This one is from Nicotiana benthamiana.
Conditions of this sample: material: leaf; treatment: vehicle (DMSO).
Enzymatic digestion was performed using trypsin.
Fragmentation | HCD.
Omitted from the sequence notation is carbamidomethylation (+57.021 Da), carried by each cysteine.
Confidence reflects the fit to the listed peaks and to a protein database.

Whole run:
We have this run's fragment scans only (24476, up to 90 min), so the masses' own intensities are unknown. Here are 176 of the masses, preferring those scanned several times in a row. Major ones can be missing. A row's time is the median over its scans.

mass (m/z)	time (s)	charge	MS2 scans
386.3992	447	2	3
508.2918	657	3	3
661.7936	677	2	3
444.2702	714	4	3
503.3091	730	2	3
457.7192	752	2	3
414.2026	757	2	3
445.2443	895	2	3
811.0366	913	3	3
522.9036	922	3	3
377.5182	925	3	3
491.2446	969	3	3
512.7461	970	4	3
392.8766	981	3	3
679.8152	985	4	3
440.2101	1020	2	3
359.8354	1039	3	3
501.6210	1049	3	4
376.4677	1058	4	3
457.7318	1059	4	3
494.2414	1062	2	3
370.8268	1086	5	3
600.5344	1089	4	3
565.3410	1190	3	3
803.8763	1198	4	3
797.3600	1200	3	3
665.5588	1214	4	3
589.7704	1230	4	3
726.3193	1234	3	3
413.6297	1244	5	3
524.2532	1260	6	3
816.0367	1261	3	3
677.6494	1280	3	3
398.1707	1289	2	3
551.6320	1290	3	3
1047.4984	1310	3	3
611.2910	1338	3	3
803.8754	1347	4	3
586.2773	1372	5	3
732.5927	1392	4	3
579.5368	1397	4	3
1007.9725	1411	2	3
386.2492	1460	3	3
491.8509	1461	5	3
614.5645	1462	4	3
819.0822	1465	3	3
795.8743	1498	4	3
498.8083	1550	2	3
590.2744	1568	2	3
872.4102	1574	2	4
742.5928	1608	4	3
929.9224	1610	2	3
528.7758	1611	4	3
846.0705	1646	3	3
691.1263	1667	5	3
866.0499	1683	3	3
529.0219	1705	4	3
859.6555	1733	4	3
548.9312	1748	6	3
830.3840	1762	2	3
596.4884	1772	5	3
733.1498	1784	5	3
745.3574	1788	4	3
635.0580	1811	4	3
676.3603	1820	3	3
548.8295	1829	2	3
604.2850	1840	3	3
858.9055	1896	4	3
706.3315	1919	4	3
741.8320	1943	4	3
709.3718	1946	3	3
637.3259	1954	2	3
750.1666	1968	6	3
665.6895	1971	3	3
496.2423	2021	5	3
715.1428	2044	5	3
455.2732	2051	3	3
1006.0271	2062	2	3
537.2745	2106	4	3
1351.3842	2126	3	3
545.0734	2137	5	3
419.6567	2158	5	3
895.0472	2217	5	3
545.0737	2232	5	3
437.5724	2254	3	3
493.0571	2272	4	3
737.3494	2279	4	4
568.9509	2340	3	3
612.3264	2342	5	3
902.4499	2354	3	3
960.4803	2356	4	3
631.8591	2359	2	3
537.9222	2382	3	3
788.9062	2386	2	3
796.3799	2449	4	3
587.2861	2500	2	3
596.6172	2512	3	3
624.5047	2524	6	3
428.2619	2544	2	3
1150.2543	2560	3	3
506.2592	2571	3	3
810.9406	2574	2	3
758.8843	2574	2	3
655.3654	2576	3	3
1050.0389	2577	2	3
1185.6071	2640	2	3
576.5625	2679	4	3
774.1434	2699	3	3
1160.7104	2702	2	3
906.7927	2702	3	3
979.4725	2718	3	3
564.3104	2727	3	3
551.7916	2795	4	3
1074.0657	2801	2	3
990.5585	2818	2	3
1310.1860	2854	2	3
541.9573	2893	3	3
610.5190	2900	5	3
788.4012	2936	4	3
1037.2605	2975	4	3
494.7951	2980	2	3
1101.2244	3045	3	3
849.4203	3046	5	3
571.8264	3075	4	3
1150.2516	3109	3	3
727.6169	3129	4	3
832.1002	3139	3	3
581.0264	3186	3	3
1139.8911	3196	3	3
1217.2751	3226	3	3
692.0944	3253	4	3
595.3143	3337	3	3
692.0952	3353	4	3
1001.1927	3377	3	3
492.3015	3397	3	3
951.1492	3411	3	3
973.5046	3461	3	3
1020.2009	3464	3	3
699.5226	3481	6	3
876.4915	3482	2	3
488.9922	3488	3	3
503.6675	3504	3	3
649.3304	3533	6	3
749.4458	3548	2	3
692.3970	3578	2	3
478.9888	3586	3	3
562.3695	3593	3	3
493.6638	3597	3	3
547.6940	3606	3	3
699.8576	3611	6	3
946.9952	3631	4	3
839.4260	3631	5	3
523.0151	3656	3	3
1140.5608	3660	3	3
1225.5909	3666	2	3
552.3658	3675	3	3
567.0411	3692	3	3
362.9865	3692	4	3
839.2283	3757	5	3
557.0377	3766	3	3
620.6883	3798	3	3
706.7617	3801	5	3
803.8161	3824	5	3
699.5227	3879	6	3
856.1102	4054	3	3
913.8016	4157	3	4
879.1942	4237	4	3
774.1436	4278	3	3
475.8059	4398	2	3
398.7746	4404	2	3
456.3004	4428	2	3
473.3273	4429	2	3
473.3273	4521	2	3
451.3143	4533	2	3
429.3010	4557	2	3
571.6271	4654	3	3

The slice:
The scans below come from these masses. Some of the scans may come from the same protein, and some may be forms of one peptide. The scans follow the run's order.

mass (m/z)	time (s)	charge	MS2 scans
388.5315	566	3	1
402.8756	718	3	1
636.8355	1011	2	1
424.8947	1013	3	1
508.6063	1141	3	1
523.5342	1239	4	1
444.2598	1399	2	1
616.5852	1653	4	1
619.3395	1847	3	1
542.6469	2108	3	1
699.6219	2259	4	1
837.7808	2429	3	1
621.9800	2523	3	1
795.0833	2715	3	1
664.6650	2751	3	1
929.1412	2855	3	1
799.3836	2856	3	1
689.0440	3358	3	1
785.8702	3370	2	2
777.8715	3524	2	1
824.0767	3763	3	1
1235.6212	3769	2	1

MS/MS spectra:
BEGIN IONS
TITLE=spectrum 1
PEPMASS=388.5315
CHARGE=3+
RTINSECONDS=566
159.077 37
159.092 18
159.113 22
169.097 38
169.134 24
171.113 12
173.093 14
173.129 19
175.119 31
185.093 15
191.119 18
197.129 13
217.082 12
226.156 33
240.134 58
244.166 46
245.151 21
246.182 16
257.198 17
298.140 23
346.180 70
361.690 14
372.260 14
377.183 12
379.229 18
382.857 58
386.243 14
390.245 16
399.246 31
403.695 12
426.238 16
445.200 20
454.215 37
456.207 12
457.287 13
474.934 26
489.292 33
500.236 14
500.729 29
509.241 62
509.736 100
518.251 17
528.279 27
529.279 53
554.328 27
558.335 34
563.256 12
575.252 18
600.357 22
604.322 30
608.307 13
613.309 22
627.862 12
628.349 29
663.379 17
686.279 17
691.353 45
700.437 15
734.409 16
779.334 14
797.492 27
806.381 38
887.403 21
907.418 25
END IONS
First choice: KQTDSDRWK (confidence 99%)
Source protein: Ribulose bisphosphate carboxylase/oxygenase activase 1, chloroplastic (Q40460, Nicotiana tabacum)
Assignments:
m/z 489.292: y3+
m/z 245.151: y3++
m/z 604.322: y4+
m/z 691.353: y5+
m/z 346.180: y5++
m/z 806.381: y6+
m/z 403.695: y6++
m/z 907.418: y7+
m/z 454.215: y7++
m/z 518.251: y8++
m/z 509.241: b8++
m/z 509.736: y8-NH3++
m/z 240.134: b2-NH3+
m/z 456.207: b4-NH3+
m/z 500.236: b8-H2O++
m/z 500.729: b8-NH3++
m/z 382.857: precursor-NH3+++
m/z 217.082: int(TD)
m/z 159.092: imm(W)
Probably mixed in: KPAEEKAPAEKKPK/4 at m/z 388.48, with b2+ 226.156, y2+ 244.166, y3+ 372.260, b4+ 426.238, y6+ 700.437, y7+ 797.492

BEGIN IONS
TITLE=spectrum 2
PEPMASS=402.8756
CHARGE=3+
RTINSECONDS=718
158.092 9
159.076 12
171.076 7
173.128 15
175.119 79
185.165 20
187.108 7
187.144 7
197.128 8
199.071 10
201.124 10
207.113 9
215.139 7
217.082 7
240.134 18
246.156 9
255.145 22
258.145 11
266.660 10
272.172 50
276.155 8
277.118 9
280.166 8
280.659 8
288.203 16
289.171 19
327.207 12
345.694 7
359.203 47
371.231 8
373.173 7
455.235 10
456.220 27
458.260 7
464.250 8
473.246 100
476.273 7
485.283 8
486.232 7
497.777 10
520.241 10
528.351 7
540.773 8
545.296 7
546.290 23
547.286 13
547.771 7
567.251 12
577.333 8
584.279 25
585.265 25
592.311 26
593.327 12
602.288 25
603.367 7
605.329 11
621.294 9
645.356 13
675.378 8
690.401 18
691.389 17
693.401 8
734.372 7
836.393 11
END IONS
First choice: LKESFENSPR (confidence 99%)
Source protein: Luc7-like protein 3 isoform X1 (LOC107785654, A0A1S3ZDR7, Nicotiana tabacum)
Assignments:
m/z 175.119: y1+
m/z 272.172: y2+
m/z 359.203: y3+
m/z 473.246: y4+
m/z 602.288: y5+
m/z 836.393: y7+
m/z 371.231: b3+
m/z 458.260: b4+
m/z 605.329: b5+
m/z 734.372: b6+
m/z 158.092: y1-NH3+
m/z 255.145: y2-NH3+
m/z 455.235: y4-H2O+
m/z 456.220: y4-NH3+
m/z 584.279: y5-H2O+
m/z 585.265: y5-NH3+
m/z 577.333: a5+
m/z 199.071: int(ES-H2O)
m/z 217.082: int(ES)
m/z 240.134: int(KE-H2O)
m/z 258.145: int(KE)
m/z 277.118: int(FE)

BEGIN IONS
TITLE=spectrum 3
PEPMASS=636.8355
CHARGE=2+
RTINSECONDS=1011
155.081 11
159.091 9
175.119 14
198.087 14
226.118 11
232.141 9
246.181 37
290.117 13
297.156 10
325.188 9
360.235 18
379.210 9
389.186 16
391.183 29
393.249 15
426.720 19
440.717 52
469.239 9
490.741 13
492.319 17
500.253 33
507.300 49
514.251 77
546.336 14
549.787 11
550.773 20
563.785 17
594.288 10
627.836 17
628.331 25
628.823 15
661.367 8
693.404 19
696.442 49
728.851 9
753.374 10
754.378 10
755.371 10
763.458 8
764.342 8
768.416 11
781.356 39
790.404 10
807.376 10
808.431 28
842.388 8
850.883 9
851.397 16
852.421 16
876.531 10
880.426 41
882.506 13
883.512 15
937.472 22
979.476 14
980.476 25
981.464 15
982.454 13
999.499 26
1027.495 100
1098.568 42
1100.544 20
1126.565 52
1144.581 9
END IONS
First choice: GSDHLRDVFVK (confidence 99%)
Source protein: L-ascorbate peroxidase 1, cytosolic (LOC104232845, A0A1U7XD90, Nicotiana sylvestris)
Assignments:
m/z 246.181: y2+
m/z 393.249: y3+
m/z 492.319: y4+
m/z 876.531: y7+
m/z 507.300: y8++
m/z 781.356: b7+
m/z 391.183: b7++
m/z 880.426: b8+
m/z 440.717: b8++
m/z 1027.495: b9+
m/z 514.251: b9++
m/z 1126.565: b10+
m/z 563.785: b10++
m/z 999.499: a9+
m/z 1098.568: a10+
m/z 627.836: precursor-H2O++
m/z 628.331: precursor-NH3++

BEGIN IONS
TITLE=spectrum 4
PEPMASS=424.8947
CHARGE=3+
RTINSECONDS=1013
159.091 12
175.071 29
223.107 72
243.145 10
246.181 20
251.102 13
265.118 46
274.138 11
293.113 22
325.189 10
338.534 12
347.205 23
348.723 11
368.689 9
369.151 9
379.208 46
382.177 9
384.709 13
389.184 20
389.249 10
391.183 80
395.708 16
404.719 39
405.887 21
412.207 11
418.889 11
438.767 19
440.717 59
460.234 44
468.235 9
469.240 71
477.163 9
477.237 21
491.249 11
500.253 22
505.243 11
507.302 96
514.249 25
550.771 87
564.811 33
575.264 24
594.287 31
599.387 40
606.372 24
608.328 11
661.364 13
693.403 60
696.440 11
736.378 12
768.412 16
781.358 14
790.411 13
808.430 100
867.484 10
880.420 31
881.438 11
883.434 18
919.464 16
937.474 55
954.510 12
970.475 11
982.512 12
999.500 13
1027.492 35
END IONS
Same neutral mass as scan 3, in a different charge state and at about the same time. Shared peaks include scan 3's b7+, b7++, b8+, b8++, b9+, b9++, y2+ and y8++.
First choice: GSDHLRDVFVK (confidence 99%)
Source protein: L-ascorbate peroxidase 1, cytosolic (LOC104232845, A0A1U7XD90, Nicotiana sylvestris)
Assignments:
m/z 246.181: y2+
m/z 438.767: y7++
m/z 507.302: y8++
m/z 338.534: y8+++
m/z 564.811: y9++
m/z 608.328: y10++
m/z 405.887: y10+++
m/z 781.358: b7+
m/z 391.183: b7++
m/z 880.420: b8+
m/z 440.717: b8++
m/z 1027.492: b9+
m/z 514.249: b9++
m/z 382.177: b7-H2O++
m/z 505.243: b9-H2O++
m/z 999.500: a9+
m/z 418.889: precursor-H2O+++

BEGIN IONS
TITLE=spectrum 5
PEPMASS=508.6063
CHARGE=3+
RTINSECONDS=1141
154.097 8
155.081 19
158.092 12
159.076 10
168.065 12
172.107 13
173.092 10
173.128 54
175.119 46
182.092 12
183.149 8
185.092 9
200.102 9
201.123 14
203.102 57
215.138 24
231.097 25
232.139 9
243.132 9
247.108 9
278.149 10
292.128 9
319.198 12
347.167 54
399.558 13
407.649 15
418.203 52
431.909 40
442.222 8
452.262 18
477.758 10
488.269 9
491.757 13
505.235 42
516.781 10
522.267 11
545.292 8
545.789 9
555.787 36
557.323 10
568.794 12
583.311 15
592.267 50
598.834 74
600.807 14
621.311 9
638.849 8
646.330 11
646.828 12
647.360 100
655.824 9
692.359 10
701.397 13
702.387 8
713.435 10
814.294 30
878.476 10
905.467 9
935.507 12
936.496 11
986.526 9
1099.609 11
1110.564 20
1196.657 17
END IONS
First choice: TEPPLEGRLPDATK (confidence 90%)
Source protein: L-ascorbate peroxidase 1, cytosolic (LOC104232845, A0A1U7XD90, Nicotiana sylvestris)
Assignments:
m/z 319.198: y3+
m/z 986.526: y9+
m/z 1099.609: y10+
m/z 1196.657: y11+
m/z 598.834: y11++
m/z 399.558: y11+++
m/z 647.360: y12++
m/z 431.909: y12+++
m/z 231.097: b2+
m/z 638.849: y12-NH3++
m/z 488.269: b9-H2O++
m/z 203.102: a2+

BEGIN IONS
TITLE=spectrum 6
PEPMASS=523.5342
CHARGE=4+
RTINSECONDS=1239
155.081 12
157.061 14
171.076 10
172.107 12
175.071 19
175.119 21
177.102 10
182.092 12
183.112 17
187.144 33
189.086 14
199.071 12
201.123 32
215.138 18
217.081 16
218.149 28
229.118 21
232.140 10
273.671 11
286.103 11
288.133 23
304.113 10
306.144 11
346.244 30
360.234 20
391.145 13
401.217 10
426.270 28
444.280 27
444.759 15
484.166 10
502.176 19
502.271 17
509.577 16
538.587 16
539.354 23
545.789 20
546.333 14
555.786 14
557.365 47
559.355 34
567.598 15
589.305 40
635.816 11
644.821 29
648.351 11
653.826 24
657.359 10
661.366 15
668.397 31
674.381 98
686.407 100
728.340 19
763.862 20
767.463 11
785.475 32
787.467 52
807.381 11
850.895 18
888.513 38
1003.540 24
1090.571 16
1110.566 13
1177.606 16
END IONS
First choice: KTITLEVESSDTIDNVKAK (confidence 99%)
Source protein: Polyubiquitin (UBI11, P0CG85, Nicotiana sylvestris) (or a close relative)
Assignments:
m/z 218.149: y2+
m/z 346.244: y3+
m/z 559.355: y5+
m/z 674.381: y6+
m/z 787.467: y7+
m/z 888.513: y8+
m/z 444.759: y8++
m/z 1003.540: y9+
m/z 502.271: y9++
m/z 1090.571: y10+
m/z 545.789: y10++
m/z 1177.606: y11+
m/z 589.305: y11++
m/z 653.826: y12++
m/z 444.280: b4+
m/z 557.365: b5+
m/z 686.407: b6+
m/z 785.475: b7+
m/z 201.123: y2-NH3+
m/z 657.359: y6-NH3+
m/z 644.821: y12-H2O++
m/z 426.270: b4-H2O+
m/z 539.354: b5-H2O+
m/z 668.397: b6-H2O+
m/z 767.463: b7-H2O+
m/z 157.061: int(SS-H2O)
m/z 175.071: int(SS)
m/z 187.144: int(TI-CO)
m/z 189.086: int(ES-CO)
m/z 199.071: int(ES-H2O)
m/z 215.138: int(TI)
m/z 217.081: int(ES)
m/z 229.118: int(EV)
m/z 286.103: int(ESS-H2O)
m/z 304.113: int(ESS)
m/z 391.145: int(SSDT)

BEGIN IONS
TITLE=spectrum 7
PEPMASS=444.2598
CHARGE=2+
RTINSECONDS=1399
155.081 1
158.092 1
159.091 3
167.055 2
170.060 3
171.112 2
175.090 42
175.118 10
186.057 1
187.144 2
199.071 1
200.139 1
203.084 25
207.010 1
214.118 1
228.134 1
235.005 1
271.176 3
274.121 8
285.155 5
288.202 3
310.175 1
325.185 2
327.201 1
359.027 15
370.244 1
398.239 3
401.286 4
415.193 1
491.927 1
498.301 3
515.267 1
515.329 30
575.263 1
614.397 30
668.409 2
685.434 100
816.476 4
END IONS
First choice: AMAVNLLR (confidence 99%)
Source protein: Glyoxylate/succinic semialdehyde reductase 1 (LOC104217511, A0A1U7VVX0, Nicotiana sylvestris)
Assignments:
m/z 175.118: y1+
m/z 288.202: y2+
m/z 401.286: y3+
m/z 515.329: y4+
m/z 614.397: y5+
m/z 685.434: y6+
m/z 816.476: y7+
m/z 203.084: b2+
m/z 274.121: b3+
m/z 158.092: y1-NH3+
m/z 271.176: y2-NH3+
m/z 498.301: y4-NH3+
m/z 668.409: y6-NH3+
m/z 175.090: a2+
m/z 171.112: int(AV)
m/z 200.139: int(NL-CO)
m/z 214.118: int(VN)
m/z 228.134: int(NL)
m/z 285.155: int(AVN)
m/z 327.201: int(VNL)
m/z 398.239: int(AVNL)

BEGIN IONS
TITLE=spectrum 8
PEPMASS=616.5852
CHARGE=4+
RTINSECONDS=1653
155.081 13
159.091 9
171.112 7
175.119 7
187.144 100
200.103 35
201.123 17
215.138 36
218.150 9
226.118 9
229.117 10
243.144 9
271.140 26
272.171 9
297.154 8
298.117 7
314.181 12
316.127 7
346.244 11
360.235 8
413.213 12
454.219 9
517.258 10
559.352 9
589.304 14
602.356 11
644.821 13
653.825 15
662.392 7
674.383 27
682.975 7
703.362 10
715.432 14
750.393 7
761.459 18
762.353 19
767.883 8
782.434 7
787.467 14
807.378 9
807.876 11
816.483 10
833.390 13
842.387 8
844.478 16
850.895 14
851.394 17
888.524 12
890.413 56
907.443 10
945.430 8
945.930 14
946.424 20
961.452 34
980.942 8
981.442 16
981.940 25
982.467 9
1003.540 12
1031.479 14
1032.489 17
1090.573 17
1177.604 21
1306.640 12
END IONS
Compared with scan 6, this peptide measures about 372.20 Da heavier. The peaks in common include scan 6's y6+, y7+, y8+, y9+, y10+, y11+, y11++ and y12++. Moved by the same mass: scan 6's b4+ to 816.483 (b8+ here).
First choice: TLTGKTITLEVESSDTIDNVKAK (confidence 99%)
Source protein: Polyubiquitin (UBI11, P0CG85, Nicotiana sylvestris) (or a close relative)
Assignments:
m/z 218.150: y2+
m/z 346.244: y3+
m/z 559.352: y5+
m/z 674.383: y6+
m/z 787.467: y7+
m/z 888.524: y8+
m/z 1003.540: y9+
m/z 1090.573: y10+
m/z 1177.604: y11+
m/z 589.304: y11++
m/z 1306.640: y12+
m/z 653.825: y12++
m/z 703.362: y13++
m/z 767.883: y14++
m/z 750.393: y21+++
m/z 215.138: b2+
m/z 602.356: b6+
m/z 715.432: b7+
m/z 816.483: b8+
m/z 201.123: y2-NH3+
m/z 644.821: y12-H2O++
m/z 187.144: a2+
m/z 229.117: int(EV)

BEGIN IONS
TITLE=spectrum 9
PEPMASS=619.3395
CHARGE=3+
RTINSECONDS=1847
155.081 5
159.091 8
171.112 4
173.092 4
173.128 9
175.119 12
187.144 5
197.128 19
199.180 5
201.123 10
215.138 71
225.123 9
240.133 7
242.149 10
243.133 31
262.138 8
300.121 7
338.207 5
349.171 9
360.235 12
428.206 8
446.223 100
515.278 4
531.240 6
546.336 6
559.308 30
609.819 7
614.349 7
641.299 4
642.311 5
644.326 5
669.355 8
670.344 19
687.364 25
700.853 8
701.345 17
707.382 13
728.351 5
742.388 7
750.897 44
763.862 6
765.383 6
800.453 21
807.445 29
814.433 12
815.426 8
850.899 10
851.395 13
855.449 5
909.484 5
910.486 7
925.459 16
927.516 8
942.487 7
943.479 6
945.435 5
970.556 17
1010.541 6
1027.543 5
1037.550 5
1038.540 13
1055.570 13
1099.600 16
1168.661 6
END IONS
First choice: ELLSGEKEGLLQLPSDK (confidence 99%)
Source protein: L-ascorbate peroxidase 1, cytosolic (LOC104232845, A0A1U7XD90, Nicotiana sylvestris)
Assignments:
m/z 262.138: y2+
m/z 349.171: y3+
m/z 446.223: y4+
m/z 559.308: y5+
m/z 687.364: y6+
m/z 800.453: y7+
m/z 970.556: y9+
m/z 1099.600: y10+
m/z 614.349: y11++
m/z 707.382: y13++
m/z 750.897: y14++
m/z 807.445: y15++
m/z 243.133: b2+
m/z 943.479: b9+
m/z 855.449: b16++
m/z 669.355: y6-H2O+
m/z 670.344: y6-NH3+
m/z 742.388: y14-NH3++
m/z 225.123: b2-H2O+
m/z 338.207: b3-H2O+
m/z 925.459: b9-H2O+
m/z 1038.540: b10-H2O+
m/z 215.138: a2+
m/z 171.112: int(GL)
m/z 173.128: int(LS-CO)
m/z 201.123: int(LS)
m/z 242.149: int(LQ)
m/z 300.121: int(PSD)

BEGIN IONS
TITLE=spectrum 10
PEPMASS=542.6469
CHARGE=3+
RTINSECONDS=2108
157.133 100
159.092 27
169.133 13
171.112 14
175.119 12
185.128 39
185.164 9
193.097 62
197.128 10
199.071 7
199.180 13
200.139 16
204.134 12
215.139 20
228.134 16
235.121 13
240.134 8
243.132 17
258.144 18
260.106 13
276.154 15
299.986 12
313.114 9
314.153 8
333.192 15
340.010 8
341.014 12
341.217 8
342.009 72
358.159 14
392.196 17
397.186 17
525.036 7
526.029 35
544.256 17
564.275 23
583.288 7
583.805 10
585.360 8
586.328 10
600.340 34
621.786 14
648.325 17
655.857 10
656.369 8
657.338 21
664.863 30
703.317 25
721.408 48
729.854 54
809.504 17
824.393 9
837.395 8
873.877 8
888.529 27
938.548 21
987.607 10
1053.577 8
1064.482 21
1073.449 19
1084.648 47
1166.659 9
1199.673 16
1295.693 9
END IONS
First choice: ALLEDPVFRPLVEK (confidence 99%)
Source protein: a variant or close relative of L-ascorbate peroxidase 1, cytosolic (LOC104232845, A0A1U7XD90, Nicotiana sylvestris)
Assignments:
m/z 276.154: y2+
m/z 585.360: y5+
m/z 888.529: y7+
m/z 987.607: y8+
m/z 1084.648: y9+
m/z 1199.673: y10+
m/z 600.340: y10++
m/z 664.863: y11++
m/z 721.408: y12++
m/z 185.128: b2+
m/z 258.144: y2-H2O+
m/z 655.857: y11-H2O++
m/z 157.133: a2+
m/z 358.159: int(LED)

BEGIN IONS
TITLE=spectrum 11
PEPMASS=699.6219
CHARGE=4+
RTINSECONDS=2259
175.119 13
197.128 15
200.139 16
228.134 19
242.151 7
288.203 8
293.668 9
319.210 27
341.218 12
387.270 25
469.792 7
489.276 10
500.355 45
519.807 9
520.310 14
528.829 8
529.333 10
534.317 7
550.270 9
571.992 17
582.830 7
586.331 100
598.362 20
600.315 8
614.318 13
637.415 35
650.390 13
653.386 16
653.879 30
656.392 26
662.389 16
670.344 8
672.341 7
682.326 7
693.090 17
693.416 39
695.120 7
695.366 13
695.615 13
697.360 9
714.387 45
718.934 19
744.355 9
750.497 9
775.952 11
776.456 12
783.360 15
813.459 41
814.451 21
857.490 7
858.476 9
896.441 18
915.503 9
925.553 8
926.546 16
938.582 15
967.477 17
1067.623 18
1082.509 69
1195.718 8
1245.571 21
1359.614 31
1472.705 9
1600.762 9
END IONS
First choice: [Gln->pyro-Glu]-QLEDGRTLADYNIQKESTLHLVLR (confidence 50%) or [Gln->pyro-Glu]-QLEDGRTIADYNIQKESTLHLVLR (confidence 50%)
The sequence fits with Ile and with Leu.
Source protein: Polyubiquitin (UBI11, P0CG85, Nicotiana sylvestris) (or a close relative)
Assignments under the best match:
m/z 175.119: y1+
m/z 288.203: y2+
m/z 387.270: y3+
m/z 500.355: y4+
m/z 637.415: y5+
m/z 319.210: y5++
m/z 750.497: y6+
m/z 938.582: y8+
m/z 469.792: y8++
m/z 1067.623: y9+
m/z 534.317: y9++
m/z 1195.718: y10+
m/z 598.362: y10++
m/z 662.389: y11++
m/z 718.934: y12++
m/z 775.952: y13++
m/z 857.490: y14++
m/z 571.992: y14+++
m/z 783.360: b7+
m/z 896.441: b8+
m/z 967.477: b9+
m/z 1082.509: b10+
m/z 1245.571: b11+
m/z 1359.614: b12+
m/z 1472.705: b13+
m/z 1600.762: b14+
m/z 653.386: y11-H2O++
m/z 653.879: y11-NH3++
m/z 197.128: a2+
m/z 695.120: precursor-H2O++++
m/z 695.366: precursor-NH3++++
m/z 200.139: int(NI-CO)
m/z 228.134: int(NI)
m/z 242.151: int(IQ)
m/z 695.615: precursor-NH3++++ iso1
m/z 776.456: y13++ iso1

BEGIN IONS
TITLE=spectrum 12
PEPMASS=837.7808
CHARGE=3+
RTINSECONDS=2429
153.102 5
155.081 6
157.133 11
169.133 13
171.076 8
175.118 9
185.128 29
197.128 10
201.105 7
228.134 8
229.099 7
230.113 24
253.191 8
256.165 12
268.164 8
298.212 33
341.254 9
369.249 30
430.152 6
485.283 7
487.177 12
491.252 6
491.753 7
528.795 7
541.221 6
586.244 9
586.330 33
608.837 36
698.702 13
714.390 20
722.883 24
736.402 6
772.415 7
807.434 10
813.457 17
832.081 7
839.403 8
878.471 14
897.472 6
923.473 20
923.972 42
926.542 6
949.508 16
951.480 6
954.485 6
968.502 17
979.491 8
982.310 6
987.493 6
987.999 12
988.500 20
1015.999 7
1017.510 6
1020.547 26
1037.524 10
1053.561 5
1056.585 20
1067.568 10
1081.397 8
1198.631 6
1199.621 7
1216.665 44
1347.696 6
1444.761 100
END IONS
First choice: LALALGDENAVPMPVAAAANEAFKK (confidence 99%)
Source protein: Glyoxylate/succinic semialdehyde reductase 1 (LOC104217511, A0A1U7VVX0, Nicotiana sylvestris)
Assignments:
m/z 736.402: y6+
m/z 807.434: y7+
m/z 878.471: y8+
m/z 949.508: y9+
m/z 1020.547: y10+
m/z 1216.665: y12+
m/z 608.837: y12++
m/z 1347.696: y13+
m/z 1444.761: y14+
m/z 722.883: y14++
m/z 772.415: y15++
m/z 1199.621: y24++
m/z 185.128: b2+
m/z 298.212: b3+
m/z 369.249: b4+
m/z 897.472: b9+
m/z 968.502: b10+
m/z 1067.568: b11+
m/z 951.480: b10-NH3+
m/z 157.133: a2+
m/z 341.254: a4+
m/z 169.133: int(VP-CO)
m/z 197.128: int(VP)
m/z 201.105: int(PM-CO)
m/z 229.099: int(PM)
m/z 256.165: int(ALA)
m/z 268.164: int(AVP)
m/z 430.152: int(DENA)

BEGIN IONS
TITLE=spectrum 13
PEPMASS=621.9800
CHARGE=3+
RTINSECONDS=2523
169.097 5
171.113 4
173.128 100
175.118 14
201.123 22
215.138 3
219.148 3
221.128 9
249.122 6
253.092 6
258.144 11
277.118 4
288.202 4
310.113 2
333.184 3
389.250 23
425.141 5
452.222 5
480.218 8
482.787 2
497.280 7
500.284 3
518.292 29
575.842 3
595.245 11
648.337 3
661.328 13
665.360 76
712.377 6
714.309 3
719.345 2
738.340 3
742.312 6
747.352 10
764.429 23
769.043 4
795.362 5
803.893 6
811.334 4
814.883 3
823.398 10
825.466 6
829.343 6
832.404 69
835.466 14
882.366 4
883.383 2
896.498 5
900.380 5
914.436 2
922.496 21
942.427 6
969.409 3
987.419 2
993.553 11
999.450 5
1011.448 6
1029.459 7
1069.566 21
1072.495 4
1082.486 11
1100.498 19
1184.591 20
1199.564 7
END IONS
First choice: SLGLGDHDFSAVFETIR (confidence 99%)
Source protein: Glyoxylate/succinic semialdehyde reductase 1 (LOC104217511, A0A1U7VVX0, Nicotiana sylvestris)
Assignments:
m/z 175.118: y1+
m/z 288.202: y2+
m/z 389.250: y3+
m/z 518.292: y4+
m/z 665.360: y5+
m/z 333.184: y5++
m/z 764.429: y6+
m/z 835.466: y7+
m/z 922.496: y8+
m/z 1069.566: y9+
m/z 1184.591: y10+
m/z 661.328: y11++
m/z 747.352: y13++
m/z 803.893: y14++
m/z 832.404: y15++
m/z 201.123: b2+
m/z 258.144: b3+
m/z 795.362: b8+
m/z 942.427: b9+
m/z 1029.459: b10+
m/z 1100.498: b11+
m/z 1199.564: b12+
m/z 738.340: b14++
m/z 500.284: y4-H2O+
m/z 648.337: y5-NH3+
m/z 823.398: y15-H2O++
m/z 1011.448: b10-H2O+
m/z 1082.486: b11-H2O+
m/z 173.128: a2+
m/z 914.436: a9+
m/z 1072.495: a11+
m/z 171.113: int(LG)
m/z 215.138: int(TI)
m/z 249.122: int(FE-CO)
m/z 253.092: int(DH)
m/z 277.118: int(FE)
m/z 310.113: int(GDH)
m/z 425.141: int(GDHD)

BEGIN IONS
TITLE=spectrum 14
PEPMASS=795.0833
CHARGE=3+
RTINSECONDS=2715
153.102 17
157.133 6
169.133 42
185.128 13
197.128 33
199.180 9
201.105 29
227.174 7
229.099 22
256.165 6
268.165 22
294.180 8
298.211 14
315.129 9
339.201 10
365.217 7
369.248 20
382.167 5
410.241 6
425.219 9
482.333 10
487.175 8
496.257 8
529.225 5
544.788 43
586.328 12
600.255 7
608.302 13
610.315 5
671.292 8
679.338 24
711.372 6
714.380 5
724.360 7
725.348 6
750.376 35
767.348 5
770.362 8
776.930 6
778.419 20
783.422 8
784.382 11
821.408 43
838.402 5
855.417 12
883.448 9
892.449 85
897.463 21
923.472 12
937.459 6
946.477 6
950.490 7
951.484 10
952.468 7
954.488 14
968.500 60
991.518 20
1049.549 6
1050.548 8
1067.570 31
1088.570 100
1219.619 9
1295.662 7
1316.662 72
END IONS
Relative to scan 12, this peptide measures about 128.09 Da lighter. Recurring here: that scan's b2+, b3+, b4+, b9+, b10+ and b11+. Shifted by that mass: scan 12's y6+ to 608.302 (y5+ here), y7+ to 679.338 (y6+ here), y8+ to 750.376 (y7+ here), y9+ to 821.408 (y8+ here), y10+ to 892.449 (y9+ here).
First choice: LALALGDENAVPMPVAAAANEAFK (confidence 99%)
Source protein: Glyoxylate/succinic semialdehyde reductase 1 (LOC104217511, A0A1U7VVX0, Nicotiana sylvestris)
Assignments:
m/z 294.180: y2+
m/z 365.217: y3+
m/z 608.302: y5+
m/z 679.338: y6+
m/z 750.376: y7+
m/z 821.408: y8+
m/z 892.449: y9+
m/z 991.518: y10+
m/z 496.257: y10++
m/z 1088.570: y11+
m/z 544.788: y11++
m/z 1219.619: y12+
m/z 610.315: y12++
m/z 1316.662: y13+
m/z 185.128: b2+
m/z 298.211: b3+
m/z 369.248: b4+
m/z 482.333: b5+
m/z 783.422: b8+
m/z 897.463: b9+
m/z 968.500: b10+
m/z 1067.570: b11+
m/z 1295.662: b13+
m/z 950.490: b10-H2O+
m/z 951.484: b10-NH3+
m/z 1050.548: b11-NH3+
m/z 157.133: a2+
m/z 169.133: int(VP-CO)
m/z 197.128: int(VP)
m/z 201.105: int(PM-CO)
m/z 229.099: int(PM)
m/z 256.165: int(ALA)
m/z 268.165: int(AVP)
m/z 315.129: int(ENA)
m/z 339.201: int(PVAA)
m/z 410.241: int(PVAAA)
m/z 425.219: int(VPMP)

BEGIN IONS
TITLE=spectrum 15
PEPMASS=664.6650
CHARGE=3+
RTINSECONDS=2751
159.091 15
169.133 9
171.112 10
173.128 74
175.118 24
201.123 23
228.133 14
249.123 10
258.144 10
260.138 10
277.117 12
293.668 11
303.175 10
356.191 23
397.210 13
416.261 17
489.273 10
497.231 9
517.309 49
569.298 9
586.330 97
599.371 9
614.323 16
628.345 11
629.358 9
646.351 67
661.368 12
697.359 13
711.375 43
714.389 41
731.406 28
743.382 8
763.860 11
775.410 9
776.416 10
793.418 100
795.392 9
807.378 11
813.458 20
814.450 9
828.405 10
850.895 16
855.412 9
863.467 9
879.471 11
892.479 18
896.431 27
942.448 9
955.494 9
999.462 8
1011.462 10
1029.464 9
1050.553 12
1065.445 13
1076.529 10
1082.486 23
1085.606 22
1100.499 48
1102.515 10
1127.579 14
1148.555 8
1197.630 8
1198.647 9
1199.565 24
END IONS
Compared with scan 13, this peptide measures about 128.05 Da heavier. Shared peaks include that scan's b2+, b3+, b10+, b11+ and b12+. Moved by the same mass: that scan's y1+ to 303.175 (y3+ here), y2+ to 416.261 (y4+ here), y3+ to 517.309 (y5+ here), y4+ to 646.351 (y6+ here), y5+ to 793.418 (y7+ here).
First choice: SLGLGDHDFSAVFETIRGA (confidence 99%)
Source protein: Glyoxylate/succinic semialdehyde reductase 1 (LOC104217511, A0A1U7VVX0, Nicotiana sylvestris)
Assignments:
m/z 303.175: y3+
m/z 416.261: y4+
m/z 517.309: y5+
m/z 646.351: y6+
m/z 793.418: y7+
m/z 397.210: y7++
m/z 892.479: y8+
m/z 1050.553: y10+
m/z 1197.630: y11+
m/z 896.431: y17++
m/z 201.123: b2+
m/z 258.144: b3+
m/z 1029.464: b10+
m/z 1100.499: b11+
m/z 1199.565: b12+
m/z 628.345: y6-H2O+
m/z 775.410: y7-H2O+
m/z 1011.462: b10-H2O+
m/z 1082.486: b11-H2O+
m/z 173.128: a2+
m/z 171.112: int(LG)
m/z 228.133: int(GLG)
m/z 249.123: int(FE-CO)
m/z 277.117: int(FE)

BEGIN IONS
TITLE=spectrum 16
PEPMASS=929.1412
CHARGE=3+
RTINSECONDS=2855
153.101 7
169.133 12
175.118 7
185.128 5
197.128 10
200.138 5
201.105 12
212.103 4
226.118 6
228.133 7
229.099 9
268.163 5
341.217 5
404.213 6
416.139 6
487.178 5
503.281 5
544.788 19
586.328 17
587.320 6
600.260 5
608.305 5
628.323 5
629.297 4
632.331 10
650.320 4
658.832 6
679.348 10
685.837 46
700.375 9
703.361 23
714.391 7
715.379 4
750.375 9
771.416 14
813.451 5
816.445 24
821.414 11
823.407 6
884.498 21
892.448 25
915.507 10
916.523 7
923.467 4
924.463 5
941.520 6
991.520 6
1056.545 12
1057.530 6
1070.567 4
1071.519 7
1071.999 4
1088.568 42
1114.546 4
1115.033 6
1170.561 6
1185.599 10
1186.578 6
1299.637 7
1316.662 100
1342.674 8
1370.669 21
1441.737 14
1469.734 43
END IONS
Against scan 14, the neutral mass is about 402.17 Da heavier. The peaks in common include scan 14's y5+, y7+, y8+, y9+, y10+, y11+, y11++ and y13+. Moved by the same mass: that scan's b3+ to 700.375 (b6+ here), b4+ to 771.416 (b7+ here), b5+ to 884.498 (b8+ here), b8+ to 1185.599 (b11+ here), b9+ to 1299.637 (b12+ here).
First choice: DMRLALALGDENAVPMPVAAAANEAFK (confidence 99%)
Source protein: Glyoxylate/succinic semialdehyde reductase 1 (LOC104217511, A0A1U7VVX0, Nicotiana sylvestris)
Assignments:
m/z 608.305: y5+
m/z 750.375: y7+
m/z 821.414: y8+
m/z 892.448: y9+
m/z 991.520: y10+
m/z 1088.568: y11+
m/z 544.788: y11++
m/z 1316.662: y13+
m/z 658.832: y13++
m/z 700.375: b6+
m/z 771.416: b7+
m/z 884.498: b8+
m/z 941.520: b9+
m/z 1056.545: b10+
m/z 1185.599: b11+
m/z 1299.637: b12+
m/z 650.320: b12++
m/z 1370.669: b13+
m/z 685.837: b13++
m/z 1469.734: b14+
m/z 1070.567: y11-H2O+
m/z 1342.674: a13+
m/z 1441.737: a14+
m/z 923.467: precursor-NH3+++
m/z 169.133: int(VP-CO)
m/z 185.128: int(LA)
m/z 197.128: int(VP)
m/z 201.105: int(PM-CO)
m/z 229.099: int(PM)
m/z 268.163: int(AVP)
m/z 416.139: int(GDEN)

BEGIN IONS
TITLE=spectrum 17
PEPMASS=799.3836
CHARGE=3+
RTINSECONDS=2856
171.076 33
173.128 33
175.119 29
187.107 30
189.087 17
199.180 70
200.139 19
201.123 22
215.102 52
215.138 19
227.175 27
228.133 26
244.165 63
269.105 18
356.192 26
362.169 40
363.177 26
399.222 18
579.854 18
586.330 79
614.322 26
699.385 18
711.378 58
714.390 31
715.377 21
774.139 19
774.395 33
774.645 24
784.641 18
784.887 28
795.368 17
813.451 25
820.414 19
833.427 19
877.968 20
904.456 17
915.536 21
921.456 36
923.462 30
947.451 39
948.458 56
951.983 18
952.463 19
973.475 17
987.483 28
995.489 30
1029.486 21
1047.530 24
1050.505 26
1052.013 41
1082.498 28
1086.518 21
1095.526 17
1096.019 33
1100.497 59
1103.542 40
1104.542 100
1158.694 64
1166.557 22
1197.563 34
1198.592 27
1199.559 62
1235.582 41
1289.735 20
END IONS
Compared with scan 15, this peptide measures about 404.16 Da heavier. Shared peaks include that scan's b2+, b11+ and b12+. Moved by the same mass: scan 15's y4+ to 820.414 (y8+ here), y5+ to 921.456 (y9+ here), y6+ to 1050.505 (y10+ here), y7+ to 1197.563 (y11+ here).
First choice: SLGLGDHDFSAVFETIRGAQ[Deamidated]SST (confidence 98%)
Source protein: Glyoxylate/succinic semialdehyde reductase 1 (LOC104217511, A0A1U7VVX0, Nicotiana sylvestris)
Assignments:
m/z 820.414: y8+
m/z 921.456: y9+
m/z 1050.505: y10+
m/z 1197.563: y11+
m/z 201.123: b2+
m/z 795.368: b8+
m/z 1100.497: b11+
m/z 1199.559: b12+
m/z 923.462: b17++
m/z 951.983: b18++
m/z 987.483: b19++
m/z 1052.013: b20++
m/z 1095.526: b21++
m/z 189.087: y2-H2O+
m/z 1082.498: b11-H2O+
m/z 1086.518: b21-H2O++
m/z 173.128: a2+
m/z 228.133: int(GLG)
m/z 1096.019: b21++ iso1

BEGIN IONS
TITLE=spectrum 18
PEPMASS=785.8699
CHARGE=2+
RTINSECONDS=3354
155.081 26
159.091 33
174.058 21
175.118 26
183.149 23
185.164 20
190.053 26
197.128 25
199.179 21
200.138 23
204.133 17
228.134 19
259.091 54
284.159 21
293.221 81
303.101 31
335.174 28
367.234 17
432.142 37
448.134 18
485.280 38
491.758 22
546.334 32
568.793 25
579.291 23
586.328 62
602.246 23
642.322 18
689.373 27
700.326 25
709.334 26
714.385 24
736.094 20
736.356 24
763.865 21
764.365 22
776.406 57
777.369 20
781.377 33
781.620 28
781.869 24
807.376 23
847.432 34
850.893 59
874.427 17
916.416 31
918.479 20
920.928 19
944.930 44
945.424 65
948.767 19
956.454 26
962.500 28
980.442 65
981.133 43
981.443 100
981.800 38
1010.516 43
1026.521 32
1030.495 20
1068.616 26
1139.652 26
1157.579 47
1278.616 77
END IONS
First choice: [Acetyl]-MEEIGFLGM[Oxidation]GIMGK (confidence 85%) or [Acetyl]-MEEIGFLGMGIM[Oxidation]GK (confidence 5%)
Too few site-determining ions to place the modification firmly.
Source protein: a variant or close relative of Glyoxylate/succinic semialdehyde reductase 1 (LOC104217511, A0A1U7VVX0, Nicotiana sylvestris)
Assignments under the best match:
m/z 204.133: y2+
m/z 335.174: y3+
m/z 709.334: y7+
m/z 174.058: b1+
m/z 303.101: b2+
m/z 432.142: b3+
m/z 602.246: b5+

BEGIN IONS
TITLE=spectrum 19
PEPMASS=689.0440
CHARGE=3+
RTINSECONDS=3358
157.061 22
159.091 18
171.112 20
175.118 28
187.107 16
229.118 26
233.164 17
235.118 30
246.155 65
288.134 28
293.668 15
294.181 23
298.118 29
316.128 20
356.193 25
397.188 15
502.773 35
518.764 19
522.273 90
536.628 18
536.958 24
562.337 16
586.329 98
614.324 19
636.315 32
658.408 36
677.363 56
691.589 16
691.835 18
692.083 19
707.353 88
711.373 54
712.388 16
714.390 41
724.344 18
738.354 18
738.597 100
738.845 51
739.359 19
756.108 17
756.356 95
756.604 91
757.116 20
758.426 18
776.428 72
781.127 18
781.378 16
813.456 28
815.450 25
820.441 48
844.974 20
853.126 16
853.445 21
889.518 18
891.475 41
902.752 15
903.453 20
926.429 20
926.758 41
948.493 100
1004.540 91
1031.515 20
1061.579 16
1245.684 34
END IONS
First choice: PHTLLDVLDLGAIANPMFK (confidence 99%)
Source protein: Glyoxylate/succinic semialdehyde reductase 1 (LOC104217511, A0A1U7VVX0, Nicotiana sylvestris)
Assignments:
m/z 294.181: y2+
m/z 522.273: y4+
m/z 636.315: y5+
m/z 707.353: y6+
m/z 820.441: y7+
m/z 891.475: y8+
m/z 948.493: y9+
m/z 1061.579: y10+
m/z 235.118: b2+
m/z 562.337: b5+
m/z 677.363: b6+
m/z 776.428: b7+
m/z 889.518: b8+
m/z 1004.540: b9+
m/z 502.773: b9++
m/z 1245.684: b12+
m/z 758.426: b7-H2O+

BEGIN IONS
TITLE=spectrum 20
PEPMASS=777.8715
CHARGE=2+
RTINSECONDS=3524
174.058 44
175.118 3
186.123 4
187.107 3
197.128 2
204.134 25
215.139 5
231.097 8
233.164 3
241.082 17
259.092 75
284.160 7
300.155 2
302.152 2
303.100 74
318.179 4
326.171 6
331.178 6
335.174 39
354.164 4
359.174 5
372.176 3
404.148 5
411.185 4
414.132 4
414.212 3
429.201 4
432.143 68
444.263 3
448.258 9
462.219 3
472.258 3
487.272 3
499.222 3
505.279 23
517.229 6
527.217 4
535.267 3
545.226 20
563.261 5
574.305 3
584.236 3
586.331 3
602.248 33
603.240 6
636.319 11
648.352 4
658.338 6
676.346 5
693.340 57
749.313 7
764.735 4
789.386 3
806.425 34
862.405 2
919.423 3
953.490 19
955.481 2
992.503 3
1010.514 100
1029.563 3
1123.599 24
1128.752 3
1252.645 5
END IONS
Relative to scan 18, the neutral mass is about 16.00 Da lighter. Recurring here: scan 18's b1+, b2+, b3+, b5+, y2+ and y3+. Moved by the same mass: scan 18's y7+ to 693.340.
First choice: [Acetyl]-MEEIGFLGMGIMGK (confidence 99%)
Source protein: a variant or close relative of Glyoxylate/succinic semialdehyde reductase 1 (LOC104217511, A0A1U7VVX0, Nicotiana sylvestris)
Assignments:
m/z 204.134: y2+
m/z 335.174: y3+
m/z 448.258: y4+
m/z 505.279: y5+
m/z 636.319: y6+
m/z 693.340: y7+
m/z 806.425: y8+
m/z 953.490: y9+
m/z 1010.514: y10+
m/z 1123.599: y11+
m/z 1252.645: y12+
m/z 174.058: b1+
m/z 303.100: b2+
m/z 432.143: b3+
m/z 545.226: b4+
m/z 602.248: b5+
m/z 749.313: b6+
m/z 862.405: b7+
m/z 919.423: b8+
m/z 186.123: y2-H2O+
m/z 187.107: y2-NH3+
m/z 414.132: b3-H2O+
m/z 527.217: b4-H2O+
m/z 584.236: b5-H2O+
m/z 404.148: a3+
m/z 517.229: a4+
m/z 231.097: int(EE-CO)
m/z 241.082: int(EE-H2O)
m/z 259.092: int(EE)
m/z 300.155: int(EIG)
m/z 302.152: int(LGM)
m/z 318.179: int(IGF)
m/z 354.164: int(EEI-H2O)
m/z 359.174: int(LGMG)
m/z 372.176: int(EEI)

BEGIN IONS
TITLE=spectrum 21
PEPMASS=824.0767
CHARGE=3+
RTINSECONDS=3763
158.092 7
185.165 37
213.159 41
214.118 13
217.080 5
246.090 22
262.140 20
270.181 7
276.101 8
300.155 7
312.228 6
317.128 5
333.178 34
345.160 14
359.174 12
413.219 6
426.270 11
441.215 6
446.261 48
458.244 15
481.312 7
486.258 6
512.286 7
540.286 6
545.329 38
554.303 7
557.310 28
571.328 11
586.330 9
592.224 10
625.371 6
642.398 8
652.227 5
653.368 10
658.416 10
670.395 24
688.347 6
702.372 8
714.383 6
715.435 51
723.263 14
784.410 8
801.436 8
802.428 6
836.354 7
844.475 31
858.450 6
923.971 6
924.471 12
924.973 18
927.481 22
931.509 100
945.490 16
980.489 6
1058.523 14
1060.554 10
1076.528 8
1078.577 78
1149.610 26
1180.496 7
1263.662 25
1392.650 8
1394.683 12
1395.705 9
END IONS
First choice: LVVNMIMGSMMNAFSEGIVLADK (confidence 99%)
Source protein: a variant or close relative of Glyoxylate/succinic semialdehyde reductase 1 (LOC104217511, A0A1U7VVX0, Nicotiana sylvestris)
Assignments:
m/z 262.140: y2+
m/z 333.178: y3+
m/z 446.261: y4+
m/z 545.329: y5+
m/z 658.416: y6+
m/z 715.435: y7+
m/z 844.475: y8+
m/z 931.509: y9+
m/z 1078.577: y10+
m/z 1149.610: y11+
m/z 1263.662: y12+
m/z 213.159: b2+
m/z 312.228: b3+
m/z 426.270: b4+
m/z 557.310: b5+
m/z 670.395: b6+
m/z 801.436: b7+
m/z 858.450: b8+
m/z 945.490: b9+
m/z 1076.528: b10+
m/z 1392.650: b13+
m/z 540.286: b5-NH3+
m/z 653.368: b6-NH3+
m/z 784.410: b7-NH3+
m/z 927.481: b9-H2O+
m/z 1058.523: b10-H2O+
m/z 185.165: a2+
m/z 642.398: a6+
m/z 214.118: int(VN)
m/z 217.080: int(SE)
m/z 246.090: int(NM)
m/z 270.181: int(GIV)
m/z 276.101: int(MGS)
m/z 300.155: int(EGI)
m/z 317.128: int(MNA)
m/z 345.160: int(VNM)
m/z 359.174: int(NMI)
m/z 458.244: int(VNMI)

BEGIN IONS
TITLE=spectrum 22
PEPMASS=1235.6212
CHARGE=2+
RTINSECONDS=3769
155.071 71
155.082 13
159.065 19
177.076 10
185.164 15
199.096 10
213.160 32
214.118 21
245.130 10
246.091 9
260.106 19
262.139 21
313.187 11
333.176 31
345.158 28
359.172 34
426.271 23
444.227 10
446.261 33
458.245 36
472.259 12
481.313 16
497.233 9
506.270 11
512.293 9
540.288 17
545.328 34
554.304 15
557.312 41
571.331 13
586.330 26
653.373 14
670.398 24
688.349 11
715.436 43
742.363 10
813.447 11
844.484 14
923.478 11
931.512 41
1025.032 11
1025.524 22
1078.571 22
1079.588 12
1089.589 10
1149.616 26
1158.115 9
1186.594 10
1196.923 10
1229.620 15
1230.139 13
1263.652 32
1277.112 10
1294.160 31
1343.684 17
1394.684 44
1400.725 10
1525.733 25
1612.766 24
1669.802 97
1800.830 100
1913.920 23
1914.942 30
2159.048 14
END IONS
Same neutral mass as scan 21, in a different charge state and at about the same time. Shared peaks include that scan's y4+, y5+, y7+, y8+, y9+, y10+, y11+ and y12+.
First choice: LVVNMIMGSMMNAFSEGIVLADK (confidence 90%)
Source protein: a variant or close relative of Glyoxylate/succinic semialdehyde reductase 1 (LOC104217511, A0A1U7VVX0, Nicotiana sylvestris)
Assignments:
m/z 262.139: y2+
m/z 333.176: y3+
m/z 446.261: y4+
m/z 545.328: y5+
m/z 715.436: y7+
m/z 844.484: y8+
m/z 931.512: y9+
m/z 1078.571: y10+
m/z 1149.616: y11+
m/z 1263.652: y12+
m/z 1394.684: y13+
m/z 1525.733: y14+
m/z 1612.766: y15+
m/z 1669.802: y16+
m/z 1800.830: y17+
m/z 1913.920: y18+
m/z 213.160: b2+
m/z 426.271: b4+
m/z 557.312: b5+
m/z 670.398: b6+
m/z 540.288: b5-NH3+
m/z 653.373: b6-NH3+
m/z 185.164: a2+
m/z 214.118: int(VN)
m/z 245.130: int(MI)
m/z 246.091: int(NM)
m/z 313.187: int(VVN)
m/z 345.158: int(VNM)
m/z 359.172: int(NMI)
m/z 444.227: int(VVNM)
m/z 458.245: int(VNMI)

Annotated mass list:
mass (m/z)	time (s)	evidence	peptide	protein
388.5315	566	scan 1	KQTDSDRWK	Ribulose bisphosphate carboxylase/oxygenase activase 1, chloroplastic (Q40460)
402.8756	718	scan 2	LKESFENSPR	Luc7-like protein 3 isoform X1 (A0A1S3ZDR7)
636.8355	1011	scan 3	GSDHLRDVFVK	L-ascorbate peroxidase 1, cytosolic (A0A1U7XD90)
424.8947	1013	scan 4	GSDHLRDVFVK	L-ascorbate peroxidase 1, cytosolic (A0A1U7XD90)
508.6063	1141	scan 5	TEPPLEGRLPDATK	L-ascorbate peroxidase 1, cytosolic (A0A1U7XD90)
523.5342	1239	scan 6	KTITLEVESSDTIDNVKAK	UBI11 (or a close relative)
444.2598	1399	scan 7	AMAVNLLR	Glyoxylate/succinic semialdehyde reductase 1 (A0A1U7VVX0)
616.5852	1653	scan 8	TLTGKTITLEVESSDTIDNVKAK	UBI11 (or a close relative)
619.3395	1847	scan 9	ELLSGEKEGLLQLPSDK	L-ascorbate peroxidase 1, cytosolic (A0A1U7XD90)
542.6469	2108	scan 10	ALLEDPVFRPLVEK	a variant or close relative of L-ascorbate peroxidase 1, cytosolic (A0A1U7XD90)
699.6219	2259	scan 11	[Gln->pyro-Glu]-QLEDGRTLADYNIQKESTLHLVLR (I or L uncertain)	UBI11 (or a close relative)
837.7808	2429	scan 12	LALALGDENAVPMPVAAAANEAFKK	Glyoxylate/succinic semialdehyde reductase 1 (A0A1U7VVX0)
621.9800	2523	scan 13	SLGLGDHDFSAVFETIR	Glyoxylate/succinic semialdehyde reductase 1 (A0A1U7VVX0)
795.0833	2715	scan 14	LALALGDENAVPMPVAAAANEAFK	Glyoxylate/succinic semialdehyde reductase 1 (A0A1U7VVX0)
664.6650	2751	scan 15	SLGLGDHDFSAVFETIRGA	Glyoxylate/succinic semialdehyde reductase 1 (A0A1U7VVX0)
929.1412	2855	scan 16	DMRLALALGDENAVPMPVAAAANEAFK	Glyoxylate/succinic semialdehyde reductase 1 (A0A1U7VVX0)
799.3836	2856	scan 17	SLGLGDHDFSAVFETIRGAQ[Deamidated]SST	Glyoxylate/succinic semialdehyde reductase 1 (A0A1U7VVX0)
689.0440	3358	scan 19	PHTLLDVLDLGAIANPMFK	Glyoxylate/succinic semialdehyde reductase 1 (A0A1U7VVX0)
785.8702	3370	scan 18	[Acetyl]-MEEIGFLGM[Oxidation]GIMGK (site uncertain)	a variant or close relative of Glyoxylate/succinic semialdehyde reductase 1 (A0A1U7VVX0)
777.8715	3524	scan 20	[Acetyl]-MEEIGFLGMGIMGK	a variant or close relative of Glyoxylate/succinic semialdehyde reductase 1 (A0A1U7VVX0)
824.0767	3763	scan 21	LVVNMIMGSMMNAFSEGIVLADK	a variant or close relative of Glyoxylate/succinic semialdehyde reductase 1 (A0A1U7VVX0)
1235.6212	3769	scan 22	LVVNMIMGSMMNAFSEGIVLADK	a variant or close relative of Glyoxylate/succinic semialdehyde reductase 1 (A0A1U7VVX0)

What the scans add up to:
- Scans 3, 4, 5, 9 and 10: 4 peptides of L-ascorbate peroxidase 1, cytosolic (LOC104232845, A0A1U7XD90, Nicotiana sylvestris) or of its close relatives.
- Scans 6, 8 and 11: 3 peptides of Polyubiquitin (UBI11, P0CG85, Nicotiana sylvestris). These scans cover residues 7-29 and 49-72 of its 457 residues. Each could also come from a close relative.
- Scans 7, 12, 13, 14, 15, 16, 17, 18, 19, 20, 21 and 22: 10 peptides of Glyoxylate/succinic semialdehyde reductase 1 (LOC104217511, A0A1U7VVX0, Nicotiana sylvestris) or of its close relatives.